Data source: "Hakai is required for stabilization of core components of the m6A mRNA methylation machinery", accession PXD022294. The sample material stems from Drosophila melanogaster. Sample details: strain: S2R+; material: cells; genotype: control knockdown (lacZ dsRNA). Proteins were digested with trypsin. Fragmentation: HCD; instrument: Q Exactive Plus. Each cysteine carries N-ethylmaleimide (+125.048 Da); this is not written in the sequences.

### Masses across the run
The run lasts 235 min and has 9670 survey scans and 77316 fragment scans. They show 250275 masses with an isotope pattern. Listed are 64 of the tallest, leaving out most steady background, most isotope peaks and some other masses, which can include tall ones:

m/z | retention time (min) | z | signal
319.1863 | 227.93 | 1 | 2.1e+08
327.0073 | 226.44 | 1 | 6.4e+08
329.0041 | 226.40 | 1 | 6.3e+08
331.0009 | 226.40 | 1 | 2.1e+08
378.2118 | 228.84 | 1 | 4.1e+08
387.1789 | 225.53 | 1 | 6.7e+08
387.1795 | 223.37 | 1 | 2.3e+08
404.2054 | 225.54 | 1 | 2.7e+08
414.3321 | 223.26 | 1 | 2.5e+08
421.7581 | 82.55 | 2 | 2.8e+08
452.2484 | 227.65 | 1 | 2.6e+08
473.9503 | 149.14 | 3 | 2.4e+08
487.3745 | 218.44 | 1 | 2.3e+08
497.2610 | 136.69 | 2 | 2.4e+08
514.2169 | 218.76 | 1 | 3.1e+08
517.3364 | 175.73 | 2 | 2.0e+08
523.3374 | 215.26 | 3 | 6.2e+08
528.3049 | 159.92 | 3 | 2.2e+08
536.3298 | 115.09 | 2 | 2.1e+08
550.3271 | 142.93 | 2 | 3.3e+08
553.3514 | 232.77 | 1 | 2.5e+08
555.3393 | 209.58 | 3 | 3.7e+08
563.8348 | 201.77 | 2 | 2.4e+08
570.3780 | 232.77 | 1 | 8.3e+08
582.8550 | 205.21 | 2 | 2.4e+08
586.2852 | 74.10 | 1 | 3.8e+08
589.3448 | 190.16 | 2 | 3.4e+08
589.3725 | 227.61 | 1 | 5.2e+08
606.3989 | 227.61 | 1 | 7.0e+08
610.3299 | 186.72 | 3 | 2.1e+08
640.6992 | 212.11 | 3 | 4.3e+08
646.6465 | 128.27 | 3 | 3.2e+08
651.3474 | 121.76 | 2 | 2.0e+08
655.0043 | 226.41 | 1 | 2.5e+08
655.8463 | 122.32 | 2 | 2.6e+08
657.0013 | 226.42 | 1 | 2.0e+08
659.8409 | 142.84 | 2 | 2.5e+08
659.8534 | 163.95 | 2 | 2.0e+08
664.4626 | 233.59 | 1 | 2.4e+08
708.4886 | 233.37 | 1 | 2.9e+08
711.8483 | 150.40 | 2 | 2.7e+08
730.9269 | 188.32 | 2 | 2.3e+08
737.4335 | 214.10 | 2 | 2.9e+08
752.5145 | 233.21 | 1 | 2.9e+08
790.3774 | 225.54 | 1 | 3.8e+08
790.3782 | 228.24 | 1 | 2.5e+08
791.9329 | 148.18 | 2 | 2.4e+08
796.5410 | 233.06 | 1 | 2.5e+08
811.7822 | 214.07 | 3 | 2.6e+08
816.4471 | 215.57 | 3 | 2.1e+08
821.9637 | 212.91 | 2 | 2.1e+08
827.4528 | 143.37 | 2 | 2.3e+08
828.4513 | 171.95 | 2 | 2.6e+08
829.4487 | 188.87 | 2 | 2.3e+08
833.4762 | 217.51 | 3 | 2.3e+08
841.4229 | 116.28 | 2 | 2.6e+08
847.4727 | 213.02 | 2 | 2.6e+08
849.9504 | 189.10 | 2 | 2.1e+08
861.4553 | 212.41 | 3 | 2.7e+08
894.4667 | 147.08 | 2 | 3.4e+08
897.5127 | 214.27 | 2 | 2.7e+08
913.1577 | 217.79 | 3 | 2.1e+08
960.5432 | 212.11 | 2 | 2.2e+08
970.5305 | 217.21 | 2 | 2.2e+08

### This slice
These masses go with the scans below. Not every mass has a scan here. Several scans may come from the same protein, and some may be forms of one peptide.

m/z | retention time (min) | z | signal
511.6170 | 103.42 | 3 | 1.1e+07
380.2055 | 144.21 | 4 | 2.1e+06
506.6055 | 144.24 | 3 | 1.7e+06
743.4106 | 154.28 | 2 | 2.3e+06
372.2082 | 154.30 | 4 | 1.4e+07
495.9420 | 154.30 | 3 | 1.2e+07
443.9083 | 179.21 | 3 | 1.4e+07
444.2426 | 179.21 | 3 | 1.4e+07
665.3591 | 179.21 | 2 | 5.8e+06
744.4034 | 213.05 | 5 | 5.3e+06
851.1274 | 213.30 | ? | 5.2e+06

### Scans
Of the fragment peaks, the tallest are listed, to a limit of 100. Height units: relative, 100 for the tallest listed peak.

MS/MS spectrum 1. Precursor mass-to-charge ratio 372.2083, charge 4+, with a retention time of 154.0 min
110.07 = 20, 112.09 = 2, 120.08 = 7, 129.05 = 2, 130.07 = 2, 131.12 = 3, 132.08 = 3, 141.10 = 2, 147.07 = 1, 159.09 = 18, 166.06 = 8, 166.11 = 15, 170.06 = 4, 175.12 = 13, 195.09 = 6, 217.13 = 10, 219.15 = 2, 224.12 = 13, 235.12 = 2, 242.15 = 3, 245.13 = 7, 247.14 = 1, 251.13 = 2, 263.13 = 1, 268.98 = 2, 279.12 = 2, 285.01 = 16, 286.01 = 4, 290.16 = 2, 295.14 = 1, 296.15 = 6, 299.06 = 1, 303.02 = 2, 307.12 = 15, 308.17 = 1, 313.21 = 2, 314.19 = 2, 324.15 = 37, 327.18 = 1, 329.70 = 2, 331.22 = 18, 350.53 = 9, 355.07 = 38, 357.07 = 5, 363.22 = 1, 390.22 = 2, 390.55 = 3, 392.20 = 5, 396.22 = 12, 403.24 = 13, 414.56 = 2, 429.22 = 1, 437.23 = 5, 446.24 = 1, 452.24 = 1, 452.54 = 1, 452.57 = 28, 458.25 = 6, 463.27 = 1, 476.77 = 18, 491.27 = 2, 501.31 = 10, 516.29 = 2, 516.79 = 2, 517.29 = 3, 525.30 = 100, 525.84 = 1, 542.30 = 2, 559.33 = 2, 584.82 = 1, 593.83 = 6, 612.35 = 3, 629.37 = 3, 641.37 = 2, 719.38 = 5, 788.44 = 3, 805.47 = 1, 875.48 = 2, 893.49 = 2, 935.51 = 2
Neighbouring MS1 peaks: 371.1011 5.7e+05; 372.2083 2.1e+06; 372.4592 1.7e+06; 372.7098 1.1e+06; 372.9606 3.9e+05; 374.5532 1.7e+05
Peak assignments: {"110.07": "imm(H)", "112.09": "imm(R-NH3)", "120.08": "imm(F)", "159.09": "imm(W)", "166.11": "y2 2+", "175.12": "y1", "217.13": "int PF-CO", "219.15": "int FV-CO", "235.12": "int HP", "245.13": "int PF", "247.14": "int FV", "295.14": "int FF", "296.15": "int WH-CO", "313.21": "y2-H2O", "314.19": "y2-NH3", "324.15": "int WH", "329.70": "y5 2+", "331.22": "y2", "350.53": "y8 3+", "392.20": "int PFF", "396.22": "y9 3+", "403.24": "y6 2+", "429.22": "y3-NH3", "437.23": "b3", "446.24": "y3", "458.25": "y10 3+", "476.77": "y7 2+", "491.27": "int PFFV", "516.29": "y8-H2O 2+", "516.79": "y8-NH3 2+", "517.29": "y8-NH3 2+ 13C", "525.30": "y8 2+", "542.30": "y4-NH3", "559.33": "y4", "584.82": "y9-H2O 2+", "593.83": "y9 2+", "641.37": "y5-NH3", "719.38": "int PFFVLD", "788.44": "y6-NH3", "805.47": "y6", "935.51": "y7-NH3"}
Ranked matches:
  IWHPFFVLDRR (almost certain)
From: Endoribonuclease Dcr-2 (Dcr-2, A1ZAW0)

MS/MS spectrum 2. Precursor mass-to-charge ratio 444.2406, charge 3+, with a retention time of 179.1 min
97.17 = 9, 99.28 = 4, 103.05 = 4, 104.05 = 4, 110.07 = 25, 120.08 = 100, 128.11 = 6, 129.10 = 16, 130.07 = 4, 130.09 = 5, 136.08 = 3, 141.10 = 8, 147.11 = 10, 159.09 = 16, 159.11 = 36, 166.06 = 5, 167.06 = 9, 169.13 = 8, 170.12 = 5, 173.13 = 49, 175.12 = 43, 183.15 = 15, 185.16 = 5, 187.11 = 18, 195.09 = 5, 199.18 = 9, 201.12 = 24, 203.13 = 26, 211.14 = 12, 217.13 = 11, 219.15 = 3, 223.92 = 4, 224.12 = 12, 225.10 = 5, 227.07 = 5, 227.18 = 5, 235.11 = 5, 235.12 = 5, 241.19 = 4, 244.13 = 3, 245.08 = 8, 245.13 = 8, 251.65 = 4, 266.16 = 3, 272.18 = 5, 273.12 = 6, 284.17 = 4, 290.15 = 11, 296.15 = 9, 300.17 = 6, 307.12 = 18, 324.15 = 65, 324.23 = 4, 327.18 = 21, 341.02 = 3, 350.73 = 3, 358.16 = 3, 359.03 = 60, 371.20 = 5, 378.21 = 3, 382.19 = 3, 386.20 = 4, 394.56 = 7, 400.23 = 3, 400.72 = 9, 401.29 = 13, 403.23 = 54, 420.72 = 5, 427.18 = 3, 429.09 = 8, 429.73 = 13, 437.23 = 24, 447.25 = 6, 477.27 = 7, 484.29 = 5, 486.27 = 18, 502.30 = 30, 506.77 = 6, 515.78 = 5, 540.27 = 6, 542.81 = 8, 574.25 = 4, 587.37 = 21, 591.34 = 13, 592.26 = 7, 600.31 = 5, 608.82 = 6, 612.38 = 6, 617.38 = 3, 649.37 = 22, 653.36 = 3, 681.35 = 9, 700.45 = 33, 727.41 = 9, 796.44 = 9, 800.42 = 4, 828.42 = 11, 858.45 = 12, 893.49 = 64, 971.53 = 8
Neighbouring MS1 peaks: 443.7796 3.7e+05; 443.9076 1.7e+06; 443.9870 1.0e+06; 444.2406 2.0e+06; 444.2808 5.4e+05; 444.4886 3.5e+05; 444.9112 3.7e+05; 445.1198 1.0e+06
Peak assignments: {"110.07": "imm(H)", "120.08": "imm(F)", "159.09": "imm(W)", "175.12": "y1", "251.65": "y4 2+", "272.18": "a2", "273.12": "y2-NH3", "290.15": "y2", "300.17": "b2", "382.19": "int HPF", "386.20": "y3-NH3", "403.23": "y3", "437.23": "b3", "447.25": "y7 2+", "484.29": "y4-H2O", "502.30": "y4", "506.77": "y8-H2O 2+", "515.78": "y8 2+", "600.31": "y9-NH3 2+", "608.82": "y9 2+", "649.37": "y5", "653.36": "a5", "681.35": "b5", "796.44": "y6", "800.42": "a6", "828.42": "b6", "893.49": "y7"}
Ranked matches:
  IWHPFFVLDR at M+1 (almost certain)
From: Endoribonuclease Dcr-2 (Dcr-2, A1ZAW0)

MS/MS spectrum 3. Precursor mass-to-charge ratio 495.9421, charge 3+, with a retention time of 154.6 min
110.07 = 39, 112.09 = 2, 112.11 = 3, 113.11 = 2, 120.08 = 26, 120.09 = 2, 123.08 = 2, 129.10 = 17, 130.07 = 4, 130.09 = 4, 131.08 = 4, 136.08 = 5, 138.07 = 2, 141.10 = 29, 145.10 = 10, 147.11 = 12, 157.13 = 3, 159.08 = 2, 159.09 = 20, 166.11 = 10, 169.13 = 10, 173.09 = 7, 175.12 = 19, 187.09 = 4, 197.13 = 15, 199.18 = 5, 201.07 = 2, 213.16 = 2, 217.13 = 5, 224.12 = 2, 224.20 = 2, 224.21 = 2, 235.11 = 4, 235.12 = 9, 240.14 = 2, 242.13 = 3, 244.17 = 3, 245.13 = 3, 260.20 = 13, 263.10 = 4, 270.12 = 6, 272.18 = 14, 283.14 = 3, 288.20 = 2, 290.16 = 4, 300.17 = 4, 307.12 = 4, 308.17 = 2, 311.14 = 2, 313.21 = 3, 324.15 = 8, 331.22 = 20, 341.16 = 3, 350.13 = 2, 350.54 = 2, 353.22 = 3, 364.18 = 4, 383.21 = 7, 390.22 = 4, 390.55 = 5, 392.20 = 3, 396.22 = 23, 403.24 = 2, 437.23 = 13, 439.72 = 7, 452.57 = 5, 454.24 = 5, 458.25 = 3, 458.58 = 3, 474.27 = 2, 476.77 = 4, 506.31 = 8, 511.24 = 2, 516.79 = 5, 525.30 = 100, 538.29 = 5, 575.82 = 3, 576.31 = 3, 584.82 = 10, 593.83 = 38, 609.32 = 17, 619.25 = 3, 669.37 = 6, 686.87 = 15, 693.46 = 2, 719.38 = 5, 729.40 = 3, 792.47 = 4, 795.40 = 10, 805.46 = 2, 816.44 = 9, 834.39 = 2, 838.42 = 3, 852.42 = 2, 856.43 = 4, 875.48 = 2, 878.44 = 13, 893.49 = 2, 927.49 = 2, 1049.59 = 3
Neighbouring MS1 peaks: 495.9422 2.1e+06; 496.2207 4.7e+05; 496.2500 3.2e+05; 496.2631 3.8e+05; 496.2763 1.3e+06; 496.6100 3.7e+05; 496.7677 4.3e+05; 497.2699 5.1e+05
Same neutral mass as scan 1, in a different charge state. The peaks in common include that scan's y6, y6 2+, y7 2+, y8 2+, y8 3+, y9 2+, y9 3+ and y10 3+.
Peak assignments: {"110.07": "imm(H)", "112.09": "imm(R-NH3)", "120.08": "imm(F)", "159.09": "imm(W)", "166.11": "y2 2+", "175.12": "y1", "213.16": "int VL", "217.13": "int PF-CO", "235.12": "int HP", "245.13": "int PF", "272.18": "a2", "300.17": "b2", "313.21": "y2-H2O", "324.15": "int WH", "331.22": "y2", "350.54": "y8 3+", "392.20": "int PFF", "396.22": "y9 3+", "403.24": "y6 2+", "437.23": "b3", "458.25": "y10 3+", "458.58": "y10 3+ 13C", "476.77": "y7 2+", "516.79": "y8-NH3 2+", "525.30": "y8 2+", "584.82": "y9-H2O 2+", "593.83": "y9 2+", "686.87": "y10 2+", "719.38": "int PFFVLD", "805.46": "y6", "927.49": "b7", "1049.59": "y8"}
Ranked matches:
  IWHPFFVLDRR (almost certain)
From: Endoribonuclease Dcr-2 (Dcr-2, A1ZAW0)

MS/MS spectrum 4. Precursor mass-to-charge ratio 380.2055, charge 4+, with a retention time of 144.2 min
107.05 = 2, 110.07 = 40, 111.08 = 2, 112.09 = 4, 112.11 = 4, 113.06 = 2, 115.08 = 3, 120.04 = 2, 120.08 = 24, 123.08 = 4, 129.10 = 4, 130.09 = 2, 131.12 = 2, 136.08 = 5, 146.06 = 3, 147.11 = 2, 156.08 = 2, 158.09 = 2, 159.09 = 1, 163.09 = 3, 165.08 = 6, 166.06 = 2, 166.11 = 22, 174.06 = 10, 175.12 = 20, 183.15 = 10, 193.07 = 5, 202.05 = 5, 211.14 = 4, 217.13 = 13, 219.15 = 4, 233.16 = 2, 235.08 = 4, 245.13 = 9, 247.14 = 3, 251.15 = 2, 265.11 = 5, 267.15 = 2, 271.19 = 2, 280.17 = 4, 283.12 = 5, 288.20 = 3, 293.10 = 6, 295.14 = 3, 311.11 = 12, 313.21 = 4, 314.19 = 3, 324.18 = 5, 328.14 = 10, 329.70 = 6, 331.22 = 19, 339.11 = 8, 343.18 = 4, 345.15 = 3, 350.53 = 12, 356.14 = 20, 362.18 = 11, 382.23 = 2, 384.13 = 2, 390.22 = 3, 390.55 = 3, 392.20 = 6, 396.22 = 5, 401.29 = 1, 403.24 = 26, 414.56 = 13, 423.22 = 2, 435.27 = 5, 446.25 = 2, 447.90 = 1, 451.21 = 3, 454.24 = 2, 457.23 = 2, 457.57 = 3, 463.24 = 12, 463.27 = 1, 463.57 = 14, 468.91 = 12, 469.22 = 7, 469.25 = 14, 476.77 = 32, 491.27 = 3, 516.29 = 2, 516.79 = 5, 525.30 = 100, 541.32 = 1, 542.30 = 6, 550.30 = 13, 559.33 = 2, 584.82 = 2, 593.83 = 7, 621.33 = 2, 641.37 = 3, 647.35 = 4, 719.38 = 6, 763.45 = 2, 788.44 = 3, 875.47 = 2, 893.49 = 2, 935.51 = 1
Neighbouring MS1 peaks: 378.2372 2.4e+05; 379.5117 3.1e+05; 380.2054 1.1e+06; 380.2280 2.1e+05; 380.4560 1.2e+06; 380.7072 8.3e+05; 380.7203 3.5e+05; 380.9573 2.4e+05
Relative to scan 3, the neutral mass is about 31.99 Da heavier. Recurring here: that scan's y2, y2 2+, y6 2+, y7 2+, y8 2+, y8 3+, y9 2+ and y9 3+. Shifted by that mass, divided by the ion's charge: scan 3's b3 to 469.22, y10 3+ to 468.91.
Peak assignments: {"110.07": "imm(H)", "112.09": "imm(R-NH3)", "120.08": "imm(F)", "158.09": "y1-NH3", "159.09": "imm(W)", "166.11": "y2 2+", "175.12": "y1", "217.13": "int PF-CO", "219.15": "int FV-CO", "245.13": "int PF", "247.14": "int FV", "267.15": "int FF-CO", "280.17": "y4 2+", "295.14": "int FF", "313.21": "y2-H2O", "314.19": "y2-NH3", "328.14": "int W[Dioxidation]H-CO", "329.70": "y5 2+", "331.22": "y2", "350.53": "y8 3+", "356.14": "int W[Dioxidation]H", "392.20": "int PFF", "396.22": "y9 3+", "403.24": "y6 2+", "446.25": "y3", "451.21": "b3-H2O", "468.91": "y10 3+", "469.22": "b3", "469.25": "y10 3+ 13C", "476.77": "y7 2+", "491.27": "int PFFV", "516.29": "y8-H2O 2+", "516.79": "y8-NH3 2+", "525.30": "y8 2+", "541.32": "y4-H2O", "542.30": "y4-NH3", "559.33": "y4", "584.82": "y9-H2O 2+", "593.83": "y9 2+", "641.37": "y5-NH3", "719.38": "int PFFVLD", "788.44": "y6-NH3", "935.51": "y7-NH3"}
Ranked matches:
  IW[Dioxidation]HPFFVLDRR (highly likely)
From: Endoribonuclease Dcr-2 (Dcr-2, A1ZAW0)

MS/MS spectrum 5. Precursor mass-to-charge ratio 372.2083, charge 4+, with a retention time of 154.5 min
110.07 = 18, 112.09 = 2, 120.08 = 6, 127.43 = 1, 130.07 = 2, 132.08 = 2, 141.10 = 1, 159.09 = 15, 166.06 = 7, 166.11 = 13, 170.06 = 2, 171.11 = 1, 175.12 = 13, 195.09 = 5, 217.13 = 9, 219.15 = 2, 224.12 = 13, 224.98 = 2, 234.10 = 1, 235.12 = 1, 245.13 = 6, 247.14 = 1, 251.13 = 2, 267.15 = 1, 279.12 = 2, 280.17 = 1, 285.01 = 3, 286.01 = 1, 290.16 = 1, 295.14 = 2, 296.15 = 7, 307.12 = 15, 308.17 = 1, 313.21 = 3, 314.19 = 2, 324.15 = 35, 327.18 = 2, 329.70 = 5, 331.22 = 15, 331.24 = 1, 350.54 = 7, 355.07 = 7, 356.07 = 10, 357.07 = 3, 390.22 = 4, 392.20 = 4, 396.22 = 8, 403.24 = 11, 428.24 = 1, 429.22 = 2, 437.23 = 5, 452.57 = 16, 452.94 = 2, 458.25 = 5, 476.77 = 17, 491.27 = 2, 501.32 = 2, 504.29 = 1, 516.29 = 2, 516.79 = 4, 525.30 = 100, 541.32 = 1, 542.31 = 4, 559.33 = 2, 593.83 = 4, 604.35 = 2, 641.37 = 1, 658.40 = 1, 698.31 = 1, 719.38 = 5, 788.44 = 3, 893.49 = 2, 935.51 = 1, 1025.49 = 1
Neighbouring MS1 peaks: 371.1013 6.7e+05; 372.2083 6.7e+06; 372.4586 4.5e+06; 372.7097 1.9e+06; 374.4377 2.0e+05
The same precursor as scan 1 and at about the same time. Recurring here: that scan's y5 2+, y6 2+, y7 2+, y8 2+, y8 3+, y9 2+, y9 3+ and y10 3+.
Peak assignments: {"110.07": "imm(H)", "112.09": "imm(R-NH3)", "120.08": "imm(F)", "159.09": "imm(W)", "166.11": "y2 2+", "175.12": "y1", "217.13": "int PF-CO", "219.15": "int FV-CO", "235.12": "int HP", "245.13": "int PF", "247.14": "int FV", "267.15": "int FF-CO", "280.17": "y4 2+", "295.14": "int FF", "296.15": "int WH-CO", "313.21": "y2-H2O", "314.19": "y2-NH3", "324.15": "int WH", "329.70": "y5 2+", "331.22": "y2", "350.54": "y8 3+", "392.20": "int PFF", "396.22": "y9 3+", "403.24": "y6 2+", "428.24": "y3-H2O", "429.22": "y3-NH3", "437.23": "b3", "458.25": "y10 3+", "476.77": "y7 2+", "491.27": "int PFFV", "516.29": "y8-H2O 2+", "516.79": "y8-NH3 2+", "525.30": "y8 2+", "541.32": "y4-H2O", "542.31": "y4-NH3", "559.33": "y4", "593.83": "y9 2+", "604.35": "int PFFVL", "641.37": "y5-NH3", "658.40": "y5", "719.38": "int PFFVLD", "788.44": "y6-NH3", "935.51": "y7-NH3"}
Ranked matches:
  IWHPFFVLDRR (almost certain)
From: Endoribonuclease Dcr-2 (Dcr-2, A1ZAW0)

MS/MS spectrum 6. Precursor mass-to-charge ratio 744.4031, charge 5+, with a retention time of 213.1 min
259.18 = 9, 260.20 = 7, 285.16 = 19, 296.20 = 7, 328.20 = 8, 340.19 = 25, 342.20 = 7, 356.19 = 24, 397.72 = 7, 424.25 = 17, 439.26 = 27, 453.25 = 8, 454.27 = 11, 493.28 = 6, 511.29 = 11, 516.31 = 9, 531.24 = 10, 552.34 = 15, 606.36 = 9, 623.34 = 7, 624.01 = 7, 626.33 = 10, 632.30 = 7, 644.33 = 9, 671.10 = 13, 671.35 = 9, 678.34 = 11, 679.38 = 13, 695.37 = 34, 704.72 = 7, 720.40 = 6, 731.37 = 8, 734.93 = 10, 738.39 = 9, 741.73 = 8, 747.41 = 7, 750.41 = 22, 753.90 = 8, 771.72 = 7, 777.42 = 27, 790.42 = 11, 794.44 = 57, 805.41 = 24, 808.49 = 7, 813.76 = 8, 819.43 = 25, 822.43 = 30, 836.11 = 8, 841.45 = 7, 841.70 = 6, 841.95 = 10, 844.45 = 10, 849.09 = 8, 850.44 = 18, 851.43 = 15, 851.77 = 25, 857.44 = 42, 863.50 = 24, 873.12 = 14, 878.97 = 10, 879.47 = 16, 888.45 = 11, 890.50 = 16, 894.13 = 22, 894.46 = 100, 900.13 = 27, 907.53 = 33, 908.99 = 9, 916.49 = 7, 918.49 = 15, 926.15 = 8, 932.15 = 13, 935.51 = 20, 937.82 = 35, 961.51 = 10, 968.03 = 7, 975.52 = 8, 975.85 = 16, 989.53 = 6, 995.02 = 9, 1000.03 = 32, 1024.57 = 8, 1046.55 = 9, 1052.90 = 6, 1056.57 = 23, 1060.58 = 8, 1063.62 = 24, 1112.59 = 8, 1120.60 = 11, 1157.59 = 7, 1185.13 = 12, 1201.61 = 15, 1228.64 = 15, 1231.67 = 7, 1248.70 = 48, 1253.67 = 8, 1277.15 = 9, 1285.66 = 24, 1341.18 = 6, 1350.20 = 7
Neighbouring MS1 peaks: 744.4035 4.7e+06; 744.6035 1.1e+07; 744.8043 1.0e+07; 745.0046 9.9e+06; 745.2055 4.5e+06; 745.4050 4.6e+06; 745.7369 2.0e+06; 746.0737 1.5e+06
Peak assignments: {"260.20": "y2", "285.16": "b3", "328.20": "a4", "340.19": "int PLE", "342.20": "int LEV", "356.19": "b4", "439.26": "int PLEV", "453.25": "b5", "493.28": "int ELLH", "552.34": "int PLEVI", "624.01": "y15 3+", "678.34": "b7-NH3", "695.37": "b7", "704.72": "y17 3+", "747.41": "y18 3+", "753.90": "y12 2+", "777.42": "b8-NH3", "790.42": "y19 3+", "794.44": "b8", "819.43": "y20 3+", "822.43": "y13 2+", "857.44": "y21 3+", "878.97": "y14 2+", "879.47": "y14 2+ 13C", "890.50": "b9-NH3", "900.13": "y22 3+", "907.53": "b9", "935.51": "y15 2+", "937.82": "y23 3+", "968.03": "y16-CH4SO 2+", "975.52": "y24 3+", "975.85": "y24 3+ 13C", "1000.03": "y16 2+", "1024.57": "y17-CH4SO 2+", "1056.57": "y17 2+", "1120.60": "y18 2+", "1185.13": "y19 2+", "1228.64": "y20 2+", "1231.67": "y10", "1253.67": "y21-CH4SO 2+", "1277.15": "y21-NH3 2+", "1285.66": "y21 2+"}
Ranked matches:
  VANAPLEVIIQNSEQLELLHQFHGM[Oxidation]VFRDILK (almost certain)
From: Endoribonuclease Dcr-2 (Dcr-2, A1ZAW0)

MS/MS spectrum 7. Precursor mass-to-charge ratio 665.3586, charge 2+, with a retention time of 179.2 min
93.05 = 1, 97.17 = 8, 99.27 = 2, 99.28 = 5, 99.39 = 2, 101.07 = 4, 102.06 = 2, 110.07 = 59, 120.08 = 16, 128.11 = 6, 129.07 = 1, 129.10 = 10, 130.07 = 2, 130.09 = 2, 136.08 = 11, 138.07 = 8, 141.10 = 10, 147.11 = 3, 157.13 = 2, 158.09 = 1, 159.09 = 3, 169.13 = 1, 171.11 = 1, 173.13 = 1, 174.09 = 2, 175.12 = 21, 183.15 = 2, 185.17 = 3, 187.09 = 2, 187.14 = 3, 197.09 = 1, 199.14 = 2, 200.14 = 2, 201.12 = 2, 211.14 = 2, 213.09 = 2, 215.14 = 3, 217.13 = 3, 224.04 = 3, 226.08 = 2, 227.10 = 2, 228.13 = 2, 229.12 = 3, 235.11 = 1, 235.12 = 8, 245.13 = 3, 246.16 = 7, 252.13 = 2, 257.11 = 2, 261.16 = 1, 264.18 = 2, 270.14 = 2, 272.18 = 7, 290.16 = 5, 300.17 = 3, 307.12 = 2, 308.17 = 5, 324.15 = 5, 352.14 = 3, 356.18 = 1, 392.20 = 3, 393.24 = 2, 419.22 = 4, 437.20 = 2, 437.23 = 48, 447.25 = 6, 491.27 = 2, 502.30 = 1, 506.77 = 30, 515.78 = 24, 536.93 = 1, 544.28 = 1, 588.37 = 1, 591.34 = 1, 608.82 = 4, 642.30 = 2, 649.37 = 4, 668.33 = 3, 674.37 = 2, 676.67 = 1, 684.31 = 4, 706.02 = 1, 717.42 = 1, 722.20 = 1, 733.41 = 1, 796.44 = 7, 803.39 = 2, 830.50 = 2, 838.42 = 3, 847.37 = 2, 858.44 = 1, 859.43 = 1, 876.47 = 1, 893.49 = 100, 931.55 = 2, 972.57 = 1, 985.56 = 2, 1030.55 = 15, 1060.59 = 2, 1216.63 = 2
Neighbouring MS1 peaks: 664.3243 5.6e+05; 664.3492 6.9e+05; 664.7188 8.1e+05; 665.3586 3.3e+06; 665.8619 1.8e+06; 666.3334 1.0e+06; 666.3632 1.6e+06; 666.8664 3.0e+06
Against scan 1, this peptide measures about 156.10 Da lighter. Shared peaks include scan 1's b3 and y1. Moved by the same mass, divided by the ion's charge: that scan's y6 to 649.37 (y5 here), y8 2+ to 447.25 (y7 2+ here), y9 2+ to 515.78 (y8 2+ here).
Peak assignments: {"110.07": "imm(H)", "120.08": "imm(F)", "158.09": "y1-NH3", "159.09": "imm(W)", "175.12": "y1", "201.12": "int LD-CO", "217.13": "int PF-CO", "229.12": "int LD", "235.12": "int HP", "245.13": "int PF", "272.18": "a2", "300.17": "b2", "324.15": "int WH", "392.20": "int PFF", "419.22": "b3-H2O", "437.23": "b3", "447.25": "y7 2+", "491.27": "int PFFV", "502.30": "y4", "506.77": "y8-H2O 2+", "515.78": "y8 2+", "608.82": "y9 2+", "649.37": "y5", "796.44": "y6", "876.47": "y7-NH3", "893.49": "y7", "1030.55": "y8", "1216.63": "y9"}
Ranked matches:
  IWHPFFVLDR (almost certain)
From: Endoribonuclease Dcr-2 (Dcr-2, A1ZAW0)

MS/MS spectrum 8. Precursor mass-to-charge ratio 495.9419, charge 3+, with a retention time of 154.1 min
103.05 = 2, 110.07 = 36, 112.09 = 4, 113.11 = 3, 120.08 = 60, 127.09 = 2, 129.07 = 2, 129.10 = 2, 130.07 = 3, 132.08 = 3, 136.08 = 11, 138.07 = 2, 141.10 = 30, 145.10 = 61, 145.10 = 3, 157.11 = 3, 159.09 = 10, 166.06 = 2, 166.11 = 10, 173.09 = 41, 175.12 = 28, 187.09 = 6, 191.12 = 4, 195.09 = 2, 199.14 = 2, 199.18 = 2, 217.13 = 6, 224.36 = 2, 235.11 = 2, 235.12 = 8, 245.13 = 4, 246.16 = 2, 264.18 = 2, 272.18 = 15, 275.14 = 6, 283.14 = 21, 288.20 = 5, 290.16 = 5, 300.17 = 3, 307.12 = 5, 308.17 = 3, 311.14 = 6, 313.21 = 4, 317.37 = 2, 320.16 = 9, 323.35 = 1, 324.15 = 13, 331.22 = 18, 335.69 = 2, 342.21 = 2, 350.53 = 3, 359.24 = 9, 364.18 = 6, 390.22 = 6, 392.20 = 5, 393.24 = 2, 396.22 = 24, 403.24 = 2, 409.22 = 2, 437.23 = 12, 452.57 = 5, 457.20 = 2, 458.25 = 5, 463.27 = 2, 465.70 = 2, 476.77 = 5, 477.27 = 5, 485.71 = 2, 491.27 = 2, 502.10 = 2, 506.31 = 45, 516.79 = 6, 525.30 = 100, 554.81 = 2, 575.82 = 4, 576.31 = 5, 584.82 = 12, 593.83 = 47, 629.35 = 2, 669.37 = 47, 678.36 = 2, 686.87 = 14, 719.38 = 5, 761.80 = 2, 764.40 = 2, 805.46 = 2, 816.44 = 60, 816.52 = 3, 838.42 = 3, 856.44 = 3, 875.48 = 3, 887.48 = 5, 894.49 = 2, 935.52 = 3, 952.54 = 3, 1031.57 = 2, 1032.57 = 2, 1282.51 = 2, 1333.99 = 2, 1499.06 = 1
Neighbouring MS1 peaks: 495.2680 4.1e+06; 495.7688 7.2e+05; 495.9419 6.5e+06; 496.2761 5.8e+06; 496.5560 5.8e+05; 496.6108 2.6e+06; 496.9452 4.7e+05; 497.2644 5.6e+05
The same neutral mass as scan 1, in a different charge state and at about the same time. Shared peaks include scan 1's y6, y6 2+, y7 2+, y8 2+, y8 3+, y9 2+, y9 3+ and y10 3+.
Peak assignments: {"110.07": "imm(H)", "112.09": "imm(R-NH3)", "120.08": "imm(F)", "157.11": "y1-H2O", "159.09": "imm(W)", "166.11": "y2 2+", "175.12": "y1", "217.13": "int PF-CO", "235.12": "int HP", "245.13": "int PF", "272.18": "a2", "300.17": "b2", "313.21": "y2-H2O", "324.15": "int WH", "331.22": "y2", "350.53": "y8 3+", "392.20": "int PFF", "396.22": "y9 3+", "403.24": "y6 2+", "437.23": "b3", "458.25": "y10 3+", "476.77": "y7 2+", "477.27": "y7 2+ 13C", "491.27": "int PFFV", "516.79": "y8-NH3 2+", "525.30": "y8 2+", "584.82": "y9-H2O 2+", "593.83": "y9 2+", "678.36": "y10-NH3 2+", "686.87": "y10 2+", "719.38": "int PFFVLD", "805.46": "y6", "935.52": "y7-NH3", "952.54": "y7", "1031.57": "y8-H2O", "1032.57": "y8-NH3"}
Ranked matches:
  IWHPFFVLDRR (almost certain)
From: Endoribonuclease Dcr-2 (Dcr-2, A1ZAW0)
Probable second peptide in the scan: TAFYFALR, charge 2, m/z 494.77; its peaks: b2 173.09, y2 288.20, b3 320.16, y3 359.24, y4 506.31, y5 669.37, y6 816.44, y7 887.48

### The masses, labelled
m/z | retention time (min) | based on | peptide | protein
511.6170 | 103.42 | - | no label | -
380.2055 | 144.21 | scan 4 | IW[Dioxidation]HPFFVLDRR | Dcr-2
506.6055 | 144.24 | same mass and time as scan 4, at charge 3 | IW[Dioxidation]HPFFVLDRR | Dcr-2
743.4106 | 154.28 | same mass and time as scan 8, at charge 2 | IWHPFFVLDRR | Dcr-2
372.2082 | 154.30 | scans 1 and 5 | IWHPFFVLDRR | Dcr-2
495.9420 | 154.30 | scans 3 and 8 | IWHPFFVLDRR | Dcr-2
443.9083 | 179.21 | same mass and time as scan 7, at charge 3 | IWHPFFVLDR | Dcr-2
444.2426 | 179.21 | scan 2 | IWHPFFVLDR at M+1 | Dcr-2
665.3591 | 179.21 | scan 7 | IWHPFFVLDR | Dcr-2
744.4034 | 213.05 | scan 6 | VANAPLEVIIQNSEQLELLHQFHGM[Oxidation]VFRDILK | Dcr-2
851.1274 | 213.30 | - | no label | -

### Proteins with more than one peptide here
- Scans 1, 2, 3, 4, 5, 6, 7 and 8: 3 peptides of Endoribonuclease Dcr-2 (Dcr-2, A1ZAW0). These scans cover residues 781-823 of its 1722 residues.